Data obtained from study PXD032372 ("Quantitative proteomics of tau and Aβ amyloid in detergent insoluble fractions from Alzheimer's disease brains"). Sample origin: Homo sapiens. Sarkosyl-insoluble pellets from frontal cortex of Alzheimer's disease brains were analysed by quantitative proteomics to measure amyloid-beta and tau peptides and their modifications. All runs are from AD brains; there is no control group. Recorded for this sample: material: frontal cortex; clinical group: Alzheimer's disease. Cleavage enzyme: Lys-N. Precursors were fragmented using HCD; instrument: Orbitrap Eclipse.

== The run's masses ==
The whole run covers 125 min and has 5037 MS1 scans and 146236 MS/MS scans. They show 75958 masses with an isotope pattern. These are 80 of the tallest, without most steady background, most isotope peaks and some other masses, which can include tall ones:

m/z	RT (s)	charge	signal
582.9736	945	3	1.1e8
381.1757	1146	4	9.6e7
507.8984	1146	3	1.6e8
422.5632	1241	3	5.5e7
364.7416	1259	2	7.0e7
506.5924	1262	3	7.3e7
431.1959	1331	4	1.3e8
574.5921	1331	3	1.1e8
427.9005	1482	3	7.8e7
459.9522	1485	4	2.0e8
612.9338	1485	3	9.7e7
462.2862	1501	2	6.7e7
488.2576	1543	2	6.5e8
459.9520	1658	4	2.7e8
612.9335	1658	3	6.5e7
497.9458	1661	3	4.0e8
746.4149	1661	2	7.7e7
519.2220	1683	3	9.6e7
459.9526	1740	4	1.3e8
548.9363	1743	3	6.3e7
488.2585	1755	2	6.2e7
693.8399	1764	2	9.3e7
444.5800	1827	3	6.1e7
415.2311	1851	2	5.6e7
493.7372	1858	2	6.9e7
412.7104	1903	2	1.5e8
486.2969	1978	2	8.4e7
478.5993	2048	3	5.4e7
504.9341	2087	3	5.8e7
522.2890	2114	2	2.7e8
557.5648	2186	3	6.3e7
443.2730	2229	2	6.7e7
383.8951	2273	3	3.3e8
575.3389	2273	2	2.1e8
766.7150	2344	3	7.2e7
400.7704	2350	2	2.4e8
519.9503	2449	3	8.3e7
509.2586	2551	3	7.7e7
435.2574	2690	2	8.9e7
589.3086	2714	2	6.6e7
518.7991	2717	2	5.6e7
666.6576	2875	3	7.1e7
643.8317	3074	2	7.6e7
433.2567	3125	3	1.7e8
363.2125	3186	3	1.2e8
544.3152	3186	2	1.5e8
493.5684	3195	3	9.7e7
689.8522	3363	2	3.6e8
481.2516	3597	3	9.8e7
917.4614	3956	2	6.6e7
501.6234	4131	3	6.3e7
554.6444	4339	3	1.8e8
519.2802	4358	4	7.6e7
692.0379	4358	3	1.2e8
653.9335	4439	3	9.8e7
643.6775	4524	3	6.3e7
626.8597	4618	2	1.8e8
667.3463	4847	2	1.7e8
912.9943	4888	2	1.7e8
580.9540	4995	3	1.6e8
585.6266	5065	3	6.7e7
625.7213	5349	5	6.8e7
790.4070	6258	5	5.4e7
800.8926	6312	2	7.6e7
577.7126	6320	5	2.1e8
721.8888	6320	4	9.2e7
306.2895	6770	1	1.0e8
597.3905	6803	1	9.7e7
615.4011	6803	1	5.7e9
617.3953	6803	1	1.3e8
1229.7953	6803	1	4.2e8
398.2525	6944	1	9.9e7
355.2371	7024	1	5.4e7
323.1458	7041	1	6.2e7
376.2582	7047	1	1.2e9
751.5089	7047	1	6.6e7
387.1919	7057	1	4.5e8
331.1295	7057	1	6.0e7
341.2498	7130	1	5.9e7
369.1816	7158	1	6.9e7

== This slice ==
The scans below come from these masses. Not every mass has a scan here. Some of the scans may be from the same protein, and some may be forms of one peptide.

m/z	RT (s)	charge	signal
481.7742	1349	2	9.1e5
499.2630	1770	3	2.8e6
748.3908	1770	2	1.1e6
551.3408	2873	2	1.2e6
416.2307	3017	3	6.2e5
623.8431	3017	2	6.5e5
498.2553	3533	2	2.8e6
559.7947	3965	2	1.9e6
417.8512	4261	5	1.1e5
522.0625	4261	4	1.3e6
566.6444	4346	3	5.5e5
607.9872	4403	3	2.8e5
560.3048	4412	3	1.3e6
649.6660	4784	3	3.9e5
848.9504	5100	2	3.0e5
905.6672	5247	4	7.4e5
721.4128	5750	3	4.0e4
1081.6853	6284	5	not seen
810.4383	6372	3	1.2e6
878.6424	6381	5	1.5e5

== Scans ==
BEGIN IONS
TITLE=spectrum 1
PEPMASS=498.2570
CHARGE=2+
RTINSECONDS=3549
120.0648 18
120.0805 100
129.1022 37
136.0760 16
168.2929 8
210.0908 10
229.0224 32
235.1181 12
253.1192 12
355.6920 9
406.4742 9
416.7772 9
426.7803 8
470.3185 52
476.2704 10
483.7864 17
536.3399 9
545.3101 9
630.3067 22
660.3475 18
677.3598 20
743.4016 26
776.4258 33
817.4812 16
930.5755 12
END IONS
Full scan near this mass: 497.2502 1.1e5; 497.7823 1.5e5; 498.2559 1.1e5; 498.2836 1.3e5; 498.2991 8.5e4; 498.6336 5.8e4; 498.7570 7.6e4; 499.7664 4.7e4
Likeliest peptide: no confident match

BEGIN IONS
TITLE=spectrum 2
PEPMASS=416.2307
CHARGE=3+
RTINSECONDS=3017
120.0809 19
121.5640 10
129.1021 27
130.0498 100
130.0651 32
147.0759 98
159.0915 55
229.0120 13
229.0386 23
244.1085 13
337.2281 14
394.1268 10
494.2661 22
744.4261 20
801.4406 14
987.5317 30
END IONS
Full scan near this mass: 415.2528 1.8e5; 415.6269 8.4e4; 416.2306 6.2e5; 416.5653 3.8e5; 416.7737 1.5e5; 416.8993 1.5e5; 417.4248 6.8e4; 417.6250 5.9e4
Likeliest peptide: KKSADTLWGIQ
Probability correct: 90%
From: L-lactate dehydrogenase A chain (LDHA, P00338)
Explained peaks:
ion	m/z
y1	147.0759
b2++	129.1021
b7	744.4261
b9	987.5317
b9++	494.2661
y1-NH3	130.0498
int. WG	244.1085
immonium W	159.0915

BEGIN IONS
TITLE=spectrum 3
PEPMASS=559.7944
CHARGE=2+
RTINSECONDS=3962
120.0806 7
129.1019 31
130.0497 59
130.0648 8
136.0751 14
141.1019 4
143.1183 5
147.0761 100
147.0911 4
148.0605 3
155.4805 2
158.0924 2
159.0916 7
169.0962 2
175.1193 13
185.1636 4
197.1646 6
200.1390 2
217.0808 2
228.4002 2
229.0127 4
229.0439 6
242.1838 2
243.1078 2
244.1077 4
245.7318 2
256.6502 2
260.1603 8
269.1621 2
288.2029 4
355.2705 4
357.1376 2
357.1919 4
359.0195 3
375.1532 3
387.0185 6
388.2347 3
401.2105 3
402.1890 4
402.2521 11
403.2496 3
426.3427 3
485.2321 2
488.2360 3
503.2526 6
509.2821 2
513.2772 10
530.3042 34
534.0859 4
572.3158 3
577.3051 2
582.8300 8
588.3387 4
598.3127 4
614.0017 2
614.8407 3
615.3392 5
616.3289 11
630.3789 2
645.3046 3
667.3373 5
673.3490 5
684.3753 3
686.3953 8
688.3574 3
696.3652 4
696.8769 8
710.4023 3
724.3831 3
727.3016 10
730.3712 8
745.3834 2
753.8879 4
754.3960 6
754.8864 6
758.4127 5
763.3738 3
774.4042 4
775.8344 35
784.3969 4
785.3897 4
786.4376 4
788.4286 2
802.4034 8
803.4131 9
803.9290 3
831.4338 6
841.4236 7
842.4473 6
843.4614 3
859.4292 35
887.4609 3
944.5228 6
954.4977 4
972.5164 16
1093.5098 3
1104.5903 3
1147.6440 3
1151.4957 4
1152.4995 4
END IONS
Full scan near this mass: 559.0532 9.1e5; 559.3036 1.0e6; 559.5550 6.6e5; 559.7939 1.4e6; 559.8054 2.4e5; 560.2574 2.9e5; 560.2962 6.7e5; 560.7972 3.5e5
Against scan 2, the neutral mass is about 128.10 Da lighter. Shared peaks include scan 2's y1. Moved by the same mass: scan 2's b7 to 616.3289 (b6 here), b9 to 859.4292 (b8 here).
Likeliest peptide: KSADTLWGIQ
Probability correct: 99%
From: L-lactate dehydrogenase A chain (LDHA, P00338)
Explained peaks:
ion	m/z
y1	147.0761
y2	260.1603
b6	616.3289
b7	802.4034
b8	859.4292
b9	972.5164
y1-NH3	130.0497
b3-H2O	269.1621
b5-H2O	485.2321
b6-H2O	598.3127
b7-H2O	784.3969
b8-H2O	841.4236
b9-H2O	954.4977
a8	831.4338
a9	944.5228
int. LWG	357.1919
int. SADT	375.1532
immonium W	159.0916
b7 M+1	803.4131

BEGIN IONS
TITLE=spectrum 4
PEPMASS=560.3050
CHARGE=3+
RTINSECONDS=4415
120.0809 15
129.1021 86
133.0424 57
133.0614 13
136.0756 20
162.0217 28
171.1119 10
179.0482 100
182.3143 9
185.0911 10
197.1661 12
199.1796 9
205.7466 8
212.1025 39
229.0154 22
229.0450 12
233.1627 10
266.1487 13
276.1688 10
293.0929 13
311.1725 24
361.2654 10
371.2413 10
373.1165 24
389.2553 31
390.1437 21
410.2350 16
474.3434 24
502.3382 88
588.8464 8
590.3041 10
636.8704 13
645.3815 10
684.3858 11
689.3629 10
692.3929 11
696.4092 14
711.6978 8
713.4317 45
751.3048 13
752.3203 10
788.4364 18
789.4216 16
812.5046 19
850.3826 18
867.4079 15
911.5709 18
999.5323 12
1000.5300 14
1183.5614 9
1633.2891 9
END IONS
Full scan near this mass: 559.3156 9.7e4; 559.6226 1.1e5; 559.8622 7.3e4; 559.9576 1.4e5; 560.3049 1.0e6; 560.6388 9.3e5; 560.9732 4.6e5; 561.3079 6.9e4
Likeliest peptide: KFIIPNVVKYSPNC[Carbamidomethyl]
Probability correct: 99%
From: L-lactate dehydrogenase A chain (LDHA, P00338)
Explained peaks:
ion	m/z
y1	179.0482
y2	293.0929
y3	390.1437
y7	867.4079
b2	276.1688
b3	389.2553
b4	502.3382
b6	713.4317
b7	812.5046
b8	911.5709
b11++	645.3815
y3-NH3	373.1165
y6-NH3	751.3048
y7-NH3	850.3826
b3-H2O	371.2413
b6-NH3	696.4092
b11-NH3++	636.8704
a3	361.2654
a4	474.3434
int. SP	185.0911
int. PN	212.1025
int. PNV	311.1725
immonium F	120.0809
immonium C(cam)	133.0424
immonium Y	136.0756

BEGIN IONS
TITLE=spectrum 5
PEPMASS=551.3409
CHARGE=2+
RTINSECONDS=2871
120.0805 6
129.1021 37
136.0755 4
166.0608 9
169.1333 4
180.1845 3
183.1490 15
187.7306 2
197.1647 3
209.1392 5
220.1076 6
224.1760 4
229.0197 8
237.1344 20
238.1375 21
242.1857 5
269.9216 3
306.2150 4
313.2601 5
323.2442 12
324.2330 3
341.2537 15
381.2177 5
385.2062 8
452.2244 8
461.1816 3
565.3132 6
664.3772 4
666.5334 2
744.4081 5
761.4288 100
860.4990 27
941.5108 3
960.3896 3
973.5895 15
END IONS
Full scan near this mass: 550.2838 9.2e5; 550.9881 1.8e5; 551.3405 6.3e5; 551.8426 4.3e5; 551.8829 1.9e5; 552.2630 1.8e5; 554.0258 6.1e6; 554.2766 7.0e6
Likeliest peptide: KLVPVGYGIR
Probability correct: 99%
From: Isoform 2 of Elongation factor 1-delta (EEF1D, P29692-2) (or a close relative)
Explained peaks:
ion	m/z
y5	565.3132
y6	664.3772
y7	761.4288
y7++	381.2177
y8	860.4990
y9	973.5895
b2	242.1857
b3	341.2537
y7-NH3	744.4081
b2-H2O	224.1760
b3-H2O	323.2442
a3	313.2601
immonium Y	136.0755

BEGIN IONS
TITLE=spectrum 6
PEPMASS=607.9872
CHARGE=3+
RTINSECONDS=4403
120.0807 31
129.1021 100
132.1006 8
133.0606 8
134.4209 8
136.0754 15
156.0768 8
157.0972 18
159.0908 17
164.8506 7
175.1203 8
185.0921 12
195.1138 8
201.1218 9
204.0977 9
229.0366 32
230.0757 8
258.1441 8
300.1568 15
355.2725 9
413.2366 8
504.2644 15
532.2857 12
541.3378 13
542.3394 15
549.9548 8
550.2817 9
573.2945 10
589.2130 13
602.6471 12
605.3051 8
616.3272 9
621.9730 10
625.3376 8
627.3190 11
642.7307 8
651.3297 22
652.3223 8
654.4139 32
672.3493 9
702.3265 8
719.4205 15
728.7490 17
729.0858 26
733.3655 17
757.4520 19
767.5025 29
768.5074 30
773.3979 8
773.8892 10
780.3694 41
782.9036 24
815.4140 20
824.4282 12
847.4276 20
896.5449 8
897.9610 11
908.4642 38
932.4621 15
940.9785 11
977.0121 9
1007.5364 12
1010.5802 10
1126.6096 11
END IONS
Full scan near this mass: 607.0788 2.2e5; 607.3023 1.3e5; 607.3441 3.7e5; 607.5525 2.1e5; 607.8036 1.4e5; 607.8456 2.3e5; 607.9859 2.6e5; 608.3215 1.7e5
Likeliest peptide: KEVTDEIVKEFMTPR
Probability correct: 99%
From: Tryptophan--tRNA ligase, cytoplasmic (WARS1, P23381)
Explained peaks:
ion	m/z
y1	175.1203
y4	504.2644
y5	651.3297
y6	780.3694
y7	908.4642
y8	1007.5364
y10++	625.3376
y12++	733.3655
y13++	782.9036
y14++	847.4276
b2	258.1441
b5	573.2945
b6	702.3265
b7	815.4140
b14++	824.4282
y10-H2O++	616.3272
y13-H2O++	773.8892
immonium F	120.0807

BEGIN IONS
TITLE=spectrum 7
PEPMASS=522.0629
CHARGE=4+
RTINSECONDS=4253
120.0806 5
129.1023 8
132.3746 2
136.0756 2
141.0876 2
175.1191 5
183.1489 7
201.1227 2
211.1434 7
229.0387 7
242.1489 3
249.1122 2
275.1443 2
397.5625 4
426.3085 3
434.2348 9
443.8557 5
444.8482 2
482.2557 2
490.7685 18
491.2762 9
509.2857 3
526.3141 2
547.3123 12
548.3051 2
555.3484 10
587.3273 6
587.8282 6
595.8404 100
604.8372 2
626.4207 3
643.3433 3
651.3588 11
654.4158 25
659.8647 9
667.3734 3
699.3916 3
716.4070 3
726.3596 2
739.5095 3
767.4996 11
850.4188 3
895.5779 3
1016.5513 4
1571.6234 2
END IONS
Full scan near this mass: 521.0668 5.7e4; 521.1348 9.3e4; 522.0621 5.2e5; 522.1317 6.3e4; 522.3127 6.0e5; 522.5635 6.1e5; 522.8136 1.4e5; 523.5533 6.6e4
Likeliest peptide: KALIEVLQPLIAEHQARR
Probability correct: 99%
From: Tryptophan--tRNA ligase, cytoplasmic (WARS1, P23381)
Explained peaks:
ion	m/z
y1	175.1191
y5	667.3734
y7++	434.2348
y8++	490.7685
y9++	547.3123
y10++	595.8404
y10+++	397.5625
y11++	659.8647
y12++	716.4070
b4	426.3085
b5	555.3484
b6	654.4158
b7	767.4996
y7-NH3	850.4188
y8-NH3++	482.2557
y10-NH3++	587.3273
y11-NH3++	651.3588
a6	626.4207
a7	739.5095
int. PL-CO	183.1489
int. PL	211.1434
int. LQ	242.1489
y10-NH3++ M+1	587.8282

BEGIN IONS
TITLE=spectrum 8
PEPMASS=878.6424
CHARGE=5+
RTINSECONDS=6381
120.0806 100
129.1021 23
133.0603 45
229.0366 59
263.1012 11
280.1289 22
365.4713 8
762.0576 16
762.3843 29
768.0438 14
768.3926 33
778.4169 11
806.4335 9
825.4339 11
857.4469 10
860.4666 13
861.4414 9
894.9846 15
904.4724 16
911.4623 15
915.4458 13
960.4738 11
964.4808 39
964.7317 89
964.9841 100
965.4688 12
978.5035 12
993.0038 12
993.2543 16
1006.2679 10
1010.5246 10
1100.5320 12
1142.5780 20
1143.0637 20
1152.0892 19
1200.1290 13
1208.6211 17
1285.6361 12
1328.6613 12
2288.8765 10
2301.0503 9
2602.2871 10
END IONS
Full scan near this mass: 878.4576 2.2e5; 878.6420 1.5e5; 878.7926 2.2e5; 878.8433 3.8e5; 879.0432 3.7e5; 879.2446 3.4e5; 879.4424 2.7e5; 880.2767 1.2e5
Likeliest peptide: KLQIQC[Carbamidomethyl]VVEDDKVGTDLLEEEITKFEEHVQSVDIAAFN
Probability correct: 60%
From: Isoform 2 of Elongation factor 1-delta (EEF1D, P29692-2) (or a close relative), if the peptide is right
Explained peaks:
ion	m/z
y1	133.0603
y2	280.1289
y9	964.4808
y26+++	978.5035
b11	1328.6613
b13++	778.4169
b15++	857.4469
b29+++	1142.5780
b33+++	1285.6361
y2-NH3	263.1012
immonium F	120.0806

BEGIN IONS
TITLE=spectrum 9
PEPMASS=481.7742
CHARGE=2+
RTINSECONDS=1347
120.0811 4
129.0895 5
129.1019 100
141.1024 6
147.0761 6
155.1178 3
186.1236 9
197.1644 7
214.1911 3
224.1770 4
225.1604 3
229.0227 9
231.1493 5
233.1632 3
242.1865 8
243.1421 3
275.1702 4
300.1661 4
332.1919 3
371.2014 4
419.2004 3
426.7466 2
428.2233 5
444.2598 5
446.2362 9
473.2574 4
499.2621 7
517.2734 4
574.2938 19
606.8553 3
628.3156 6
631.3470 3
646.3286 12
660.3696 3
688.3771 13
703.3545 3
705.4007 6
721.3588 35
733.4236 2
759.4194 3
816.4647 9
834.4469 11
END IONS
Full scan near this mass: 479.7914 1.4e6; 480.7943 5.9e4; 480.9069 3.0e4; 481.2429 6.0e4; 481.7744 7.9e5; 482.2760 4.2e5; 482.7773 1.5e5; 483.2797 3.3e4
Likeliest peptide: KLFGAGGGKAG
Probability correct: 99%
From: Charged multivesicular body protein 4b (CHMP4B, Q9H444)
Explained peaks:
ion	m/z
y2	147.0761
y3	275.1702
y4	332.1919
y6	446.2362
y7	517.2734
y8	574.2938
y9	721.3588
y10	834.4469
b2	242.1865
b7	631.3470
b8	688.3771
b9	816.4647
b10++	444.2598
b2-H2O	224.1770
b2-NH3	225.1604
a2	214.1911
p-NH3++	473.2574
int. GK	186.1236
int. GGGK	300.1661
immonium F	120.0811

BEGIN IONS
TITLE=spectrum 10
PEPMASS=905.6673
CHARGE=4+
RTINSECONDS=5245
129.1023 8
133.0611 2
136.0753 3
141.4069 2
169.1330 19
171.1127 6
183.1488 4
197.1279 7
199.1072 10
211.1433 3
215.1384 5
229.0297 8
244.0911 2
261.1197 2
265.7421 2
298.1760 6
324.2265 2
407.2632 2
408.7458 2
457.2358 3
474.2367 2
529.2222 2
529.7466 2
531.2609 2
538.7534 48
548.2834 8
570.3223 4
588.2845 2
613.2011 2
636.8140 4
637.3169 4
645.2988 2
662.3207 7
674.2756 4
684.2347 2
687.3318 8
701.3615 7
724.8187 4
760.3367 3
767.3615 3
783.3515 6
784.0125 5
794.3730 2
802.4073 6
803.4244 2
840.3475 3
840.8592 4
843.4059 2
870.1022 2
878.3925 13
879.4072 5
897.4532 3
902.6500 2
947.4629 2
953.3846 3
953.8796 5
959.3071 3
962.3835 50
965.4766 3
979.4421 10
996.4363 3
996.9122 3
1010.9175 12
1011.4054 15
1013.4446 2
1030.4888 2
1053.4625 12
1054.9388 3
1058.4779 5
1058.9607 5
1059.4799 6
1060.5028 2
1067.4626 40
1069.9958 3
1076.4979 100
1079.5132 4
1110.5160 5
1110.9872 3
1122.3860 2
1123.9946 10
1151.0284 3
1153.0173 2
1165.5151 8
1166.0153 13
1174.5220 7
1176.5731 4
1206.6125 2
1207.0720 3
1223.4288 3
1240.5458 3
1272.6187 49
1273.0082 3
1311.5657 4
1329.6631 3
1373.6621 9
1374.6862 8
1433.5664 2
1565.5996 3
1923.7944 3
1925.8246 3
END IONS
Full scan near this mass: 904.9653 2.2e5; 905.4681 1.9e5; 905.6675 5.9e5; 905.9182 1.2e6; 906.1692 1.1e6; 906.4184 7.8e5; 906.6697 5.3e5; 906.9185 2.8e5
Likeliest peptide: KAAADLMTYC[Carbamidomethyl]DAHAC[Carbamidomethyl]EDPLITPVPTSENPFRE
Probability correct: 99%
From: Guanine nucleotide-binding protein G(I)/G(S)/G(O) subunit gamma-3 (GNG3, P63215)
Explained peaks:
ion	m/z
y4	548.2834
y5	662.3207
y7	878.3925
y8	979.4421
y9	1076.4979
y9++	538.7534
y10++	588.2845
y11	1272.6187
y11++	636.8140
y12	1373.6621
y12++	687.3318
b5	457.2358
b6	570.3223
b7	701.3615
b8	802.4073
b9	965.4766
b11	1240.5458
b12	1311.5657
b13++	724.8187
b14++	760.3367
b15++	840.3475
b17	1923.7944
b17++	962.3835
b18++	1010.9175
b18+++	674.2756
b19++	1067.4626
b20++	1123.9946
b21++	1174.5220
b21+++	783.3515
y4-NH3	531.2609
y5-NH3	645.2988
y9-H2O	1058.4779
y9-NH3	1059.4799
y9-H2O++	529.7466
y16-H2O++	897.4532
b9-H2O	947.4629
b9-H2O++	474.2367
b17-H2O++	953.3846
b17-NH3++	953.8796
b19-NH3++	1058.9607
b21-H2O++	1165.5151
b21-NH3++	1166.0153
int. PV-CO	169.1330
int. TP-CO	171.1127
int. PL-CO	183.1488
int. PV	197.1279
int. TP	199.1072
int. PL	211.1433
int. IT	215.1384
int. EN	244.0911
int. TPV	298.1760
int. PLI	324.2265
int. PTSEN	529.2222
immonium Y	136.0753
y11++ M+1	637.3169

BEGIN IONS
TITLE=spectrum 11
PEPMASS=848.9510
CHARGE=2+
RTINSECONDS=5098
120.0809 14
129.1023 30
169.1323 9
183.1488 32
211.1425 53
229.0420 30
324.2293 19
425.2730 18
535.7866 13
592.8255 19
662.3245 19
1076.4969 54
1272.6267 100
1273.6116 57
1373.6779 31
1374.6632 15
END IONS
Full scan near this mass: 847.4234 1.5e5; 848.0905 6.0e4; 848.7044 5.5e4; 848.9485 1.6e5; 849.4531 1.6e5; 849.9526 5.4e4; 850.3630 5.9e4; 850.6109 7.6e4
Compared with scan 10, this peptide measures about 1922.75 Da lighter. The peaks in common include scan 10's y5, y9, y11 and y12.
Likeliest peptide: PLITPVPTSENPFRE
Probability correct: 90%
From: Guanine nucleotide-binding protein G(I)/G(S)/G(O) subunit gamma-3 (GNG3, P63215)
Explained peaks:
ion	m/z
y5	662.3245
y9	1076.4969
y11	1272.6267
y12	1373.6779
b2	211.1425
b3	324.2293
b4	425.2730
a2	183.1488
immonium F	120.0809

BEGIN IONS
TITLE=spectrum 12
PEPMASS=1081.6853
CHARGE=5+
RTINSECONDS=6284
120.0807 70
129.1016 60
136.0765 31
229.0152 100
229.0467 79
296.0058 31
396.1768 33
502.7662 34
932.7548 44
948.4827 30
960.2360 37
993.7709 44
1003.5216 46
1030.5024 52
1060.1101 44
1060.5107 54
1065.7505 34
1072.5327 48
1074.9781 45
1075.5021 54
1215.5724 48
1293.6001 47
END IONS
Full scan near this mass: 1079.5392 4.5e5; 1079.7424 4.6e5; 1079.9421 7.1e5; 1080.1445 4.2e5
Likeliest peptide: no confident match

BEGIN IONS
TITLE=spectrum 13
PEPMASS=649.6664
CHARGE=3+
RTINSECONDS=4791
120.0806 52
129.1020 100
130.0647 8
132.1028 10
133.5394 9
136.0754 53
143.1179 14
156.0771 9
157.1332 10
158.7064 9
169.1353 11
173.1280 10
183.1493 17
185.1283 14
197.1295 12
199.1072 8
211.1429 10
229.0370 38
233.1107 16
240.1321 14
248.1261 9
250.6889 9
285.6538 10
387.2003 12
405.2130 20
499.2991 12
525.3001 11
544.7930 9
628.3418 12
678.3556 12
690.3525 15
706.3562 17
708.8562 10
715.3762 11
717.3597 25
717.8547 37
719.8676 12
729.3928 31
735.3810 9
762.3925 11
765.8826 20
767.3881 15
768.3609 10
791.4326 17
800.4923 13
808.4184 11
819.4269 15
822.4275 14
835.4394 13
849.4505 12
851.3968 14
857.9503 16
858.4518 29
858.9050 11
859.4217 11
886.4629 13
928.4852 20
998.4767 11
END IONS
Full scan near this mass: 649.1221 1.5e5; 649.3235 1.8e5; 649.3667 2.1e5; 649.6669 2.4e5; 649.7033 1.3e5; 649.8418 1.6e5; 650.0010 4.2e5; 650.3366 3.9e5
Likeliest peptide: KEFPGFLENQKDPLAVD
Probability correct: 90%
From: Protein S100-A10 (S100A10, P60903)
Explained peaks:
ion	m/z
y2	233.1107
b3	405.2130
b6	706.3562
b7	819.4269
b12++	717.3597
b13++	765.8826
b14++	822.4275
b15++	857.9503
b2-H2O	240.1321
b3-H2O	387.2003
b12-NH3++	708.8562
immonium F	120.0806
b12++ M+1	717.8547
b15++ M+1	858.4518

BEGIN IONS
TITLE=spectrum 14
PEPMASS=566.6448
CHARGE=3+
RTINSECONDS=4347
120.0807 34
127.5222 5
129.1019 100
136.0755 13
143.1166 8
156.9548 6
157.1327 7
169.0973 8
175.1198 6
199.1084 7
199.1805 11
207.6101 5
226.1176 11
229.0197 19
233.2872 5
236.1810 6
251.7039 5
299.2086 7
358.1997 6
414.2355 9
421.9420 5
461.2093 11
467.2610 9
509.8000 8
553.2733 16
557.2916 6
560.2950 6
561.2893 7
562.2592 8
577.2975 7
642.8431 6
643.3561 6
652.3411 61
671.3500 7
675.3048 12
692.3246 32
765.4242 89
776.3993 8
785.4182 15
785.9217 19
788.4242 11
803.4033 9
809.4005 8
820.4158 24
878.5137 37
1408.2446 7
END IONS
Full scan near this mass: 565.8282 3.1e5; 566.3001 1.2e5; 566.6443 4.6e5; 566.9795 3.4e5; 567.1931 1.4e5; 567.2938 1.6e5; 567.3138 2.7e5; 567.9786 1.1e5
Likeliest peptide: KGIDYDKLIVRFGSS
Probability correct: 99%
From: Tryptophan--tRNA ligase, cytoplasmic (WARS1, P23381)
Explained peaks:
ion	m/z
y5	553.2733
y6	652.3411
y7	765.4242
y8	878.5137
y11++	642.8431
y14++	785.4182
b3	299.2086
b4	414.2355
b5	577.2975
b6	692.3246
b7	820.4158
b8++	467.2610
b2-NH3	169.0973
b4-NH3++	199.1084
b6-NH3	675.3048
b7-NH3	803.4033
b14-NH3++	788.4242
immonium F	120.0807
immonium Y	136.0755
y14++ M+1	785.9217

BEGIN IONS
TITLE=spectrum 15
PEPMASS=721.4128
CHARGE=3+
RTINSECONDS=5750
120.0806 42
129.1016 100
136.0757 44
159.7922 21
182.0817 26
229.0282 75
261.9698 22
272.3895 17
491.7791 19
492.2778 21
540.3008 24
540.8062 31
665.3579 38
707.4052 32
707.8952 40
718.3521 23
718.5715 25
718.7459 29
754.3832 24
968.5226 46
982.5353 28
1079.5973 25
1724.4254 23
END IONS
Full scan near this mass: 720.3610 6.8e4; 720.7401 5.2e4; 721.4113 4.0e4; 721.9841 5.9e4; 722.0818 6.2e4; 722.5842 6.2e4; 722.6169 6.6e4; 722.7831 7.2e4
Likeliest peptide: KALSITLVQEPPPVSTVVHF
Probability correct: 60%
From: Tensin-3 (TNS3, Q68CZ2), if the peptide is right
Explained peaks:
ion	m/z
y9	982.5353
y9++	491.7791
y10	1079.5973
y10++	540.3008
immonium F	120.0806
y9++ M+1	492.2778
y10++ M+1	540.8062

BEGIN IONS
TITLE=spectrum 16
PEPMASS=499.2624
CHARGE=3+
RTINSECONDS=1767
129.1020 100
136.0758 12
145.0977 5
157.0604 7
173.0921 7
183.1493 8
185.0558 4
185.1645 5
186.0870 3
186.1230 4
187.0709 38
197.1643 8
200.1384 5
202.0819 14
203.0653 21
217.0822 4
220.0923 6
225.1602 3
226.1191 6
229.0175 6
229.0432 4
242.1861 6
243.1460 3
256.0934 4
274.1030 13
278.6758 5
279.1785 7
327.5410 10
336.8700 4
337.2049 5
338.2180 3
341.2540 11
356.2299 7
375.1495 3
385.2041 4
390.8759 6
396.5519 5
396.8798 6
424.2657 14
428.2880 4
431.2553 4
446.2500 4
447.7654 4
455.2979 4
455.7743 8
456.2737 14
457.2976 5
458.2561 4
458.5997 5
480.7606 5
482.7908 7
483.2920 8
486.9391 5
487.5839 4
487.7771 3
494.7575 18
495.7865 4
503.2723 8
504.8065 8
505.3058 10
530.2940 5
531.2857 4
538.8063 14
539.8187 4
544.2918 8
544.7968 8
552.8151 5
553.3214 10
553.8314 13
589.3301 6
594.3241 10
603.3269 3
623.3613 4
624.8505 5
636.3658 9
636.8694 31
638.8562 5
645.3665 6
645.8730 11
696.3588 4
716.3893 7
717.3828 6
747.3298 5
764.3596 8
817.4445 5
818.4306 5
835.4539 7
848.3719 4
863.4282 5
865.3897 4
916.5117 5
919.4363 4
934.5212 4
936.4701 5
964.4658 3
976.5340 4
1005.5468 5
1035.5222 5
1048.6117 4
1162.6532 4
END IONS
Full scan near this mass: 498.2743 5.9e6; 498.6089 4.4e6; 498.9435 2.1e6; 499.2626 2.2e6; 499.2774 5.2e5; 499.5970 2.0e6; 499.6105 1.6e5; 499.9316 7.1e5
Likeliest peptide: KIVSGKDYNVTANS
Probability correct: 99%
From: L-lactate dehydrogenase A chain (LDHA, P00338)
Explained peaks:
ion	m/z
y2	220.0923
b2	242.1861
b3	341.2540
b4	428.2880
b8++	446.2500
b9	1005.5468
b9++	503.2723
b10++	552.8151
b11++	603.3269
b12++	638.8562
y2-H2O	202.0819
y2-NH3	203.0653
y3-NH3	274.1030
y4-NH3	375.1495
b2-NH3	225.1602
b9-NH3++	494.7575
b10-NH3++	544.2918
b11-H2O++	594.3241
immonium Y	136.0758
b10-NH3++ M+1	544.7968

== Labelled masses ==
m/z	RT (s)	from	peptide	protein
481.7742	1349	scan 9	KLFGAGGGKAG	CHMP4B
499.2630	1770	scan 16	KIVSGKDYNVTANS	LDHA
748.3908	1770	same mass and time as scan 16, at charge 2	KIVSGKDYNVTANS	LDHA
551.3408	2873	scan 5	KLVPVGYGIR	EEF1D (or a close relative)
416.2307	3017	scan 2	KKSADTLWGIQ	LDHA
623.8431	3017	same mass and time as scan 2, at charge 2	KKSADTLWGIQ	LDHA
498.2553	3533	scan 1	unlabelled	-
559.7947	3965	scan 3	KSADTLWGIQ	LDHA
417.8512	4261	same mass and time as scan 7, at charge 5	KALIEVLQPLIAEHQARR	WARS1
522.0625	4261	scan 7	KALIEVLQPLIAEHQARR	WARS1
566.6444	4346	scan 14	KGIDYDKLIVRFGSS	WARS1
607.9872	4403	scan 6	KEVTDEIVKEFMTPR	WARS1
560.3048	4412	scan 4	KFIIPNVVKYSPNC[Carbamidomethyl]	LDHA
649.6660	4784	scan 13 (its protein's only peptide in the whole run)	KEFPGFLENQKDPLAVD	S100A10 (rests on one peptide)
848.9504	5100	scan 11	PLITPVPTSENPFRE	GNG3
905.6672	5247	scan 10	KAAADLMTYC[Carbamidomethyl]DAHAC[Carbamidomethyl]EDPLITPVPTSENPFRE	GNG3
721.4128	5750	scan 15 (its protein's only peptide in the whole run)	KALSITLVQEPPPVSTVVHF (uncertain)	TNS3, if the peptide is right (rests on one peptide)
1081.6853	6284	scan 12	unlabelled	-
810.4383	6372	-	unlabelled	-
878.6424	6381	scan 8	KLQIQC[Carbamidomethyl]VVEDDKVGTDLLEEEITKFEEHVQSVDIAAFN (uncertain)	EEF1D (or a close relative), if the peptide is right

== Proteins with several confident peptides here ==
- Scans 2, 3, 4 and 16: 4 peptides of L-lactate dehydrogenase A chain (LDHA, P00338). These scans cover residues 76-89, 118-131 and 317-327 of its 332 residues.
- Scans 6, 7 and 14: 3 peptides of Tryptophan--tRNA ligase, cytoplasmic (WARS1, P23381). These scans cover residues 96-110 and 432-464 of its 471 residues.
- Scans 10 and 11: 2 peptides of Guanine nucleotide-binding protein G(I)/G(S)/G(O) subunit gamma-3 (GNG3, P63215). These scans cover residues 36-67 of its 75 residues.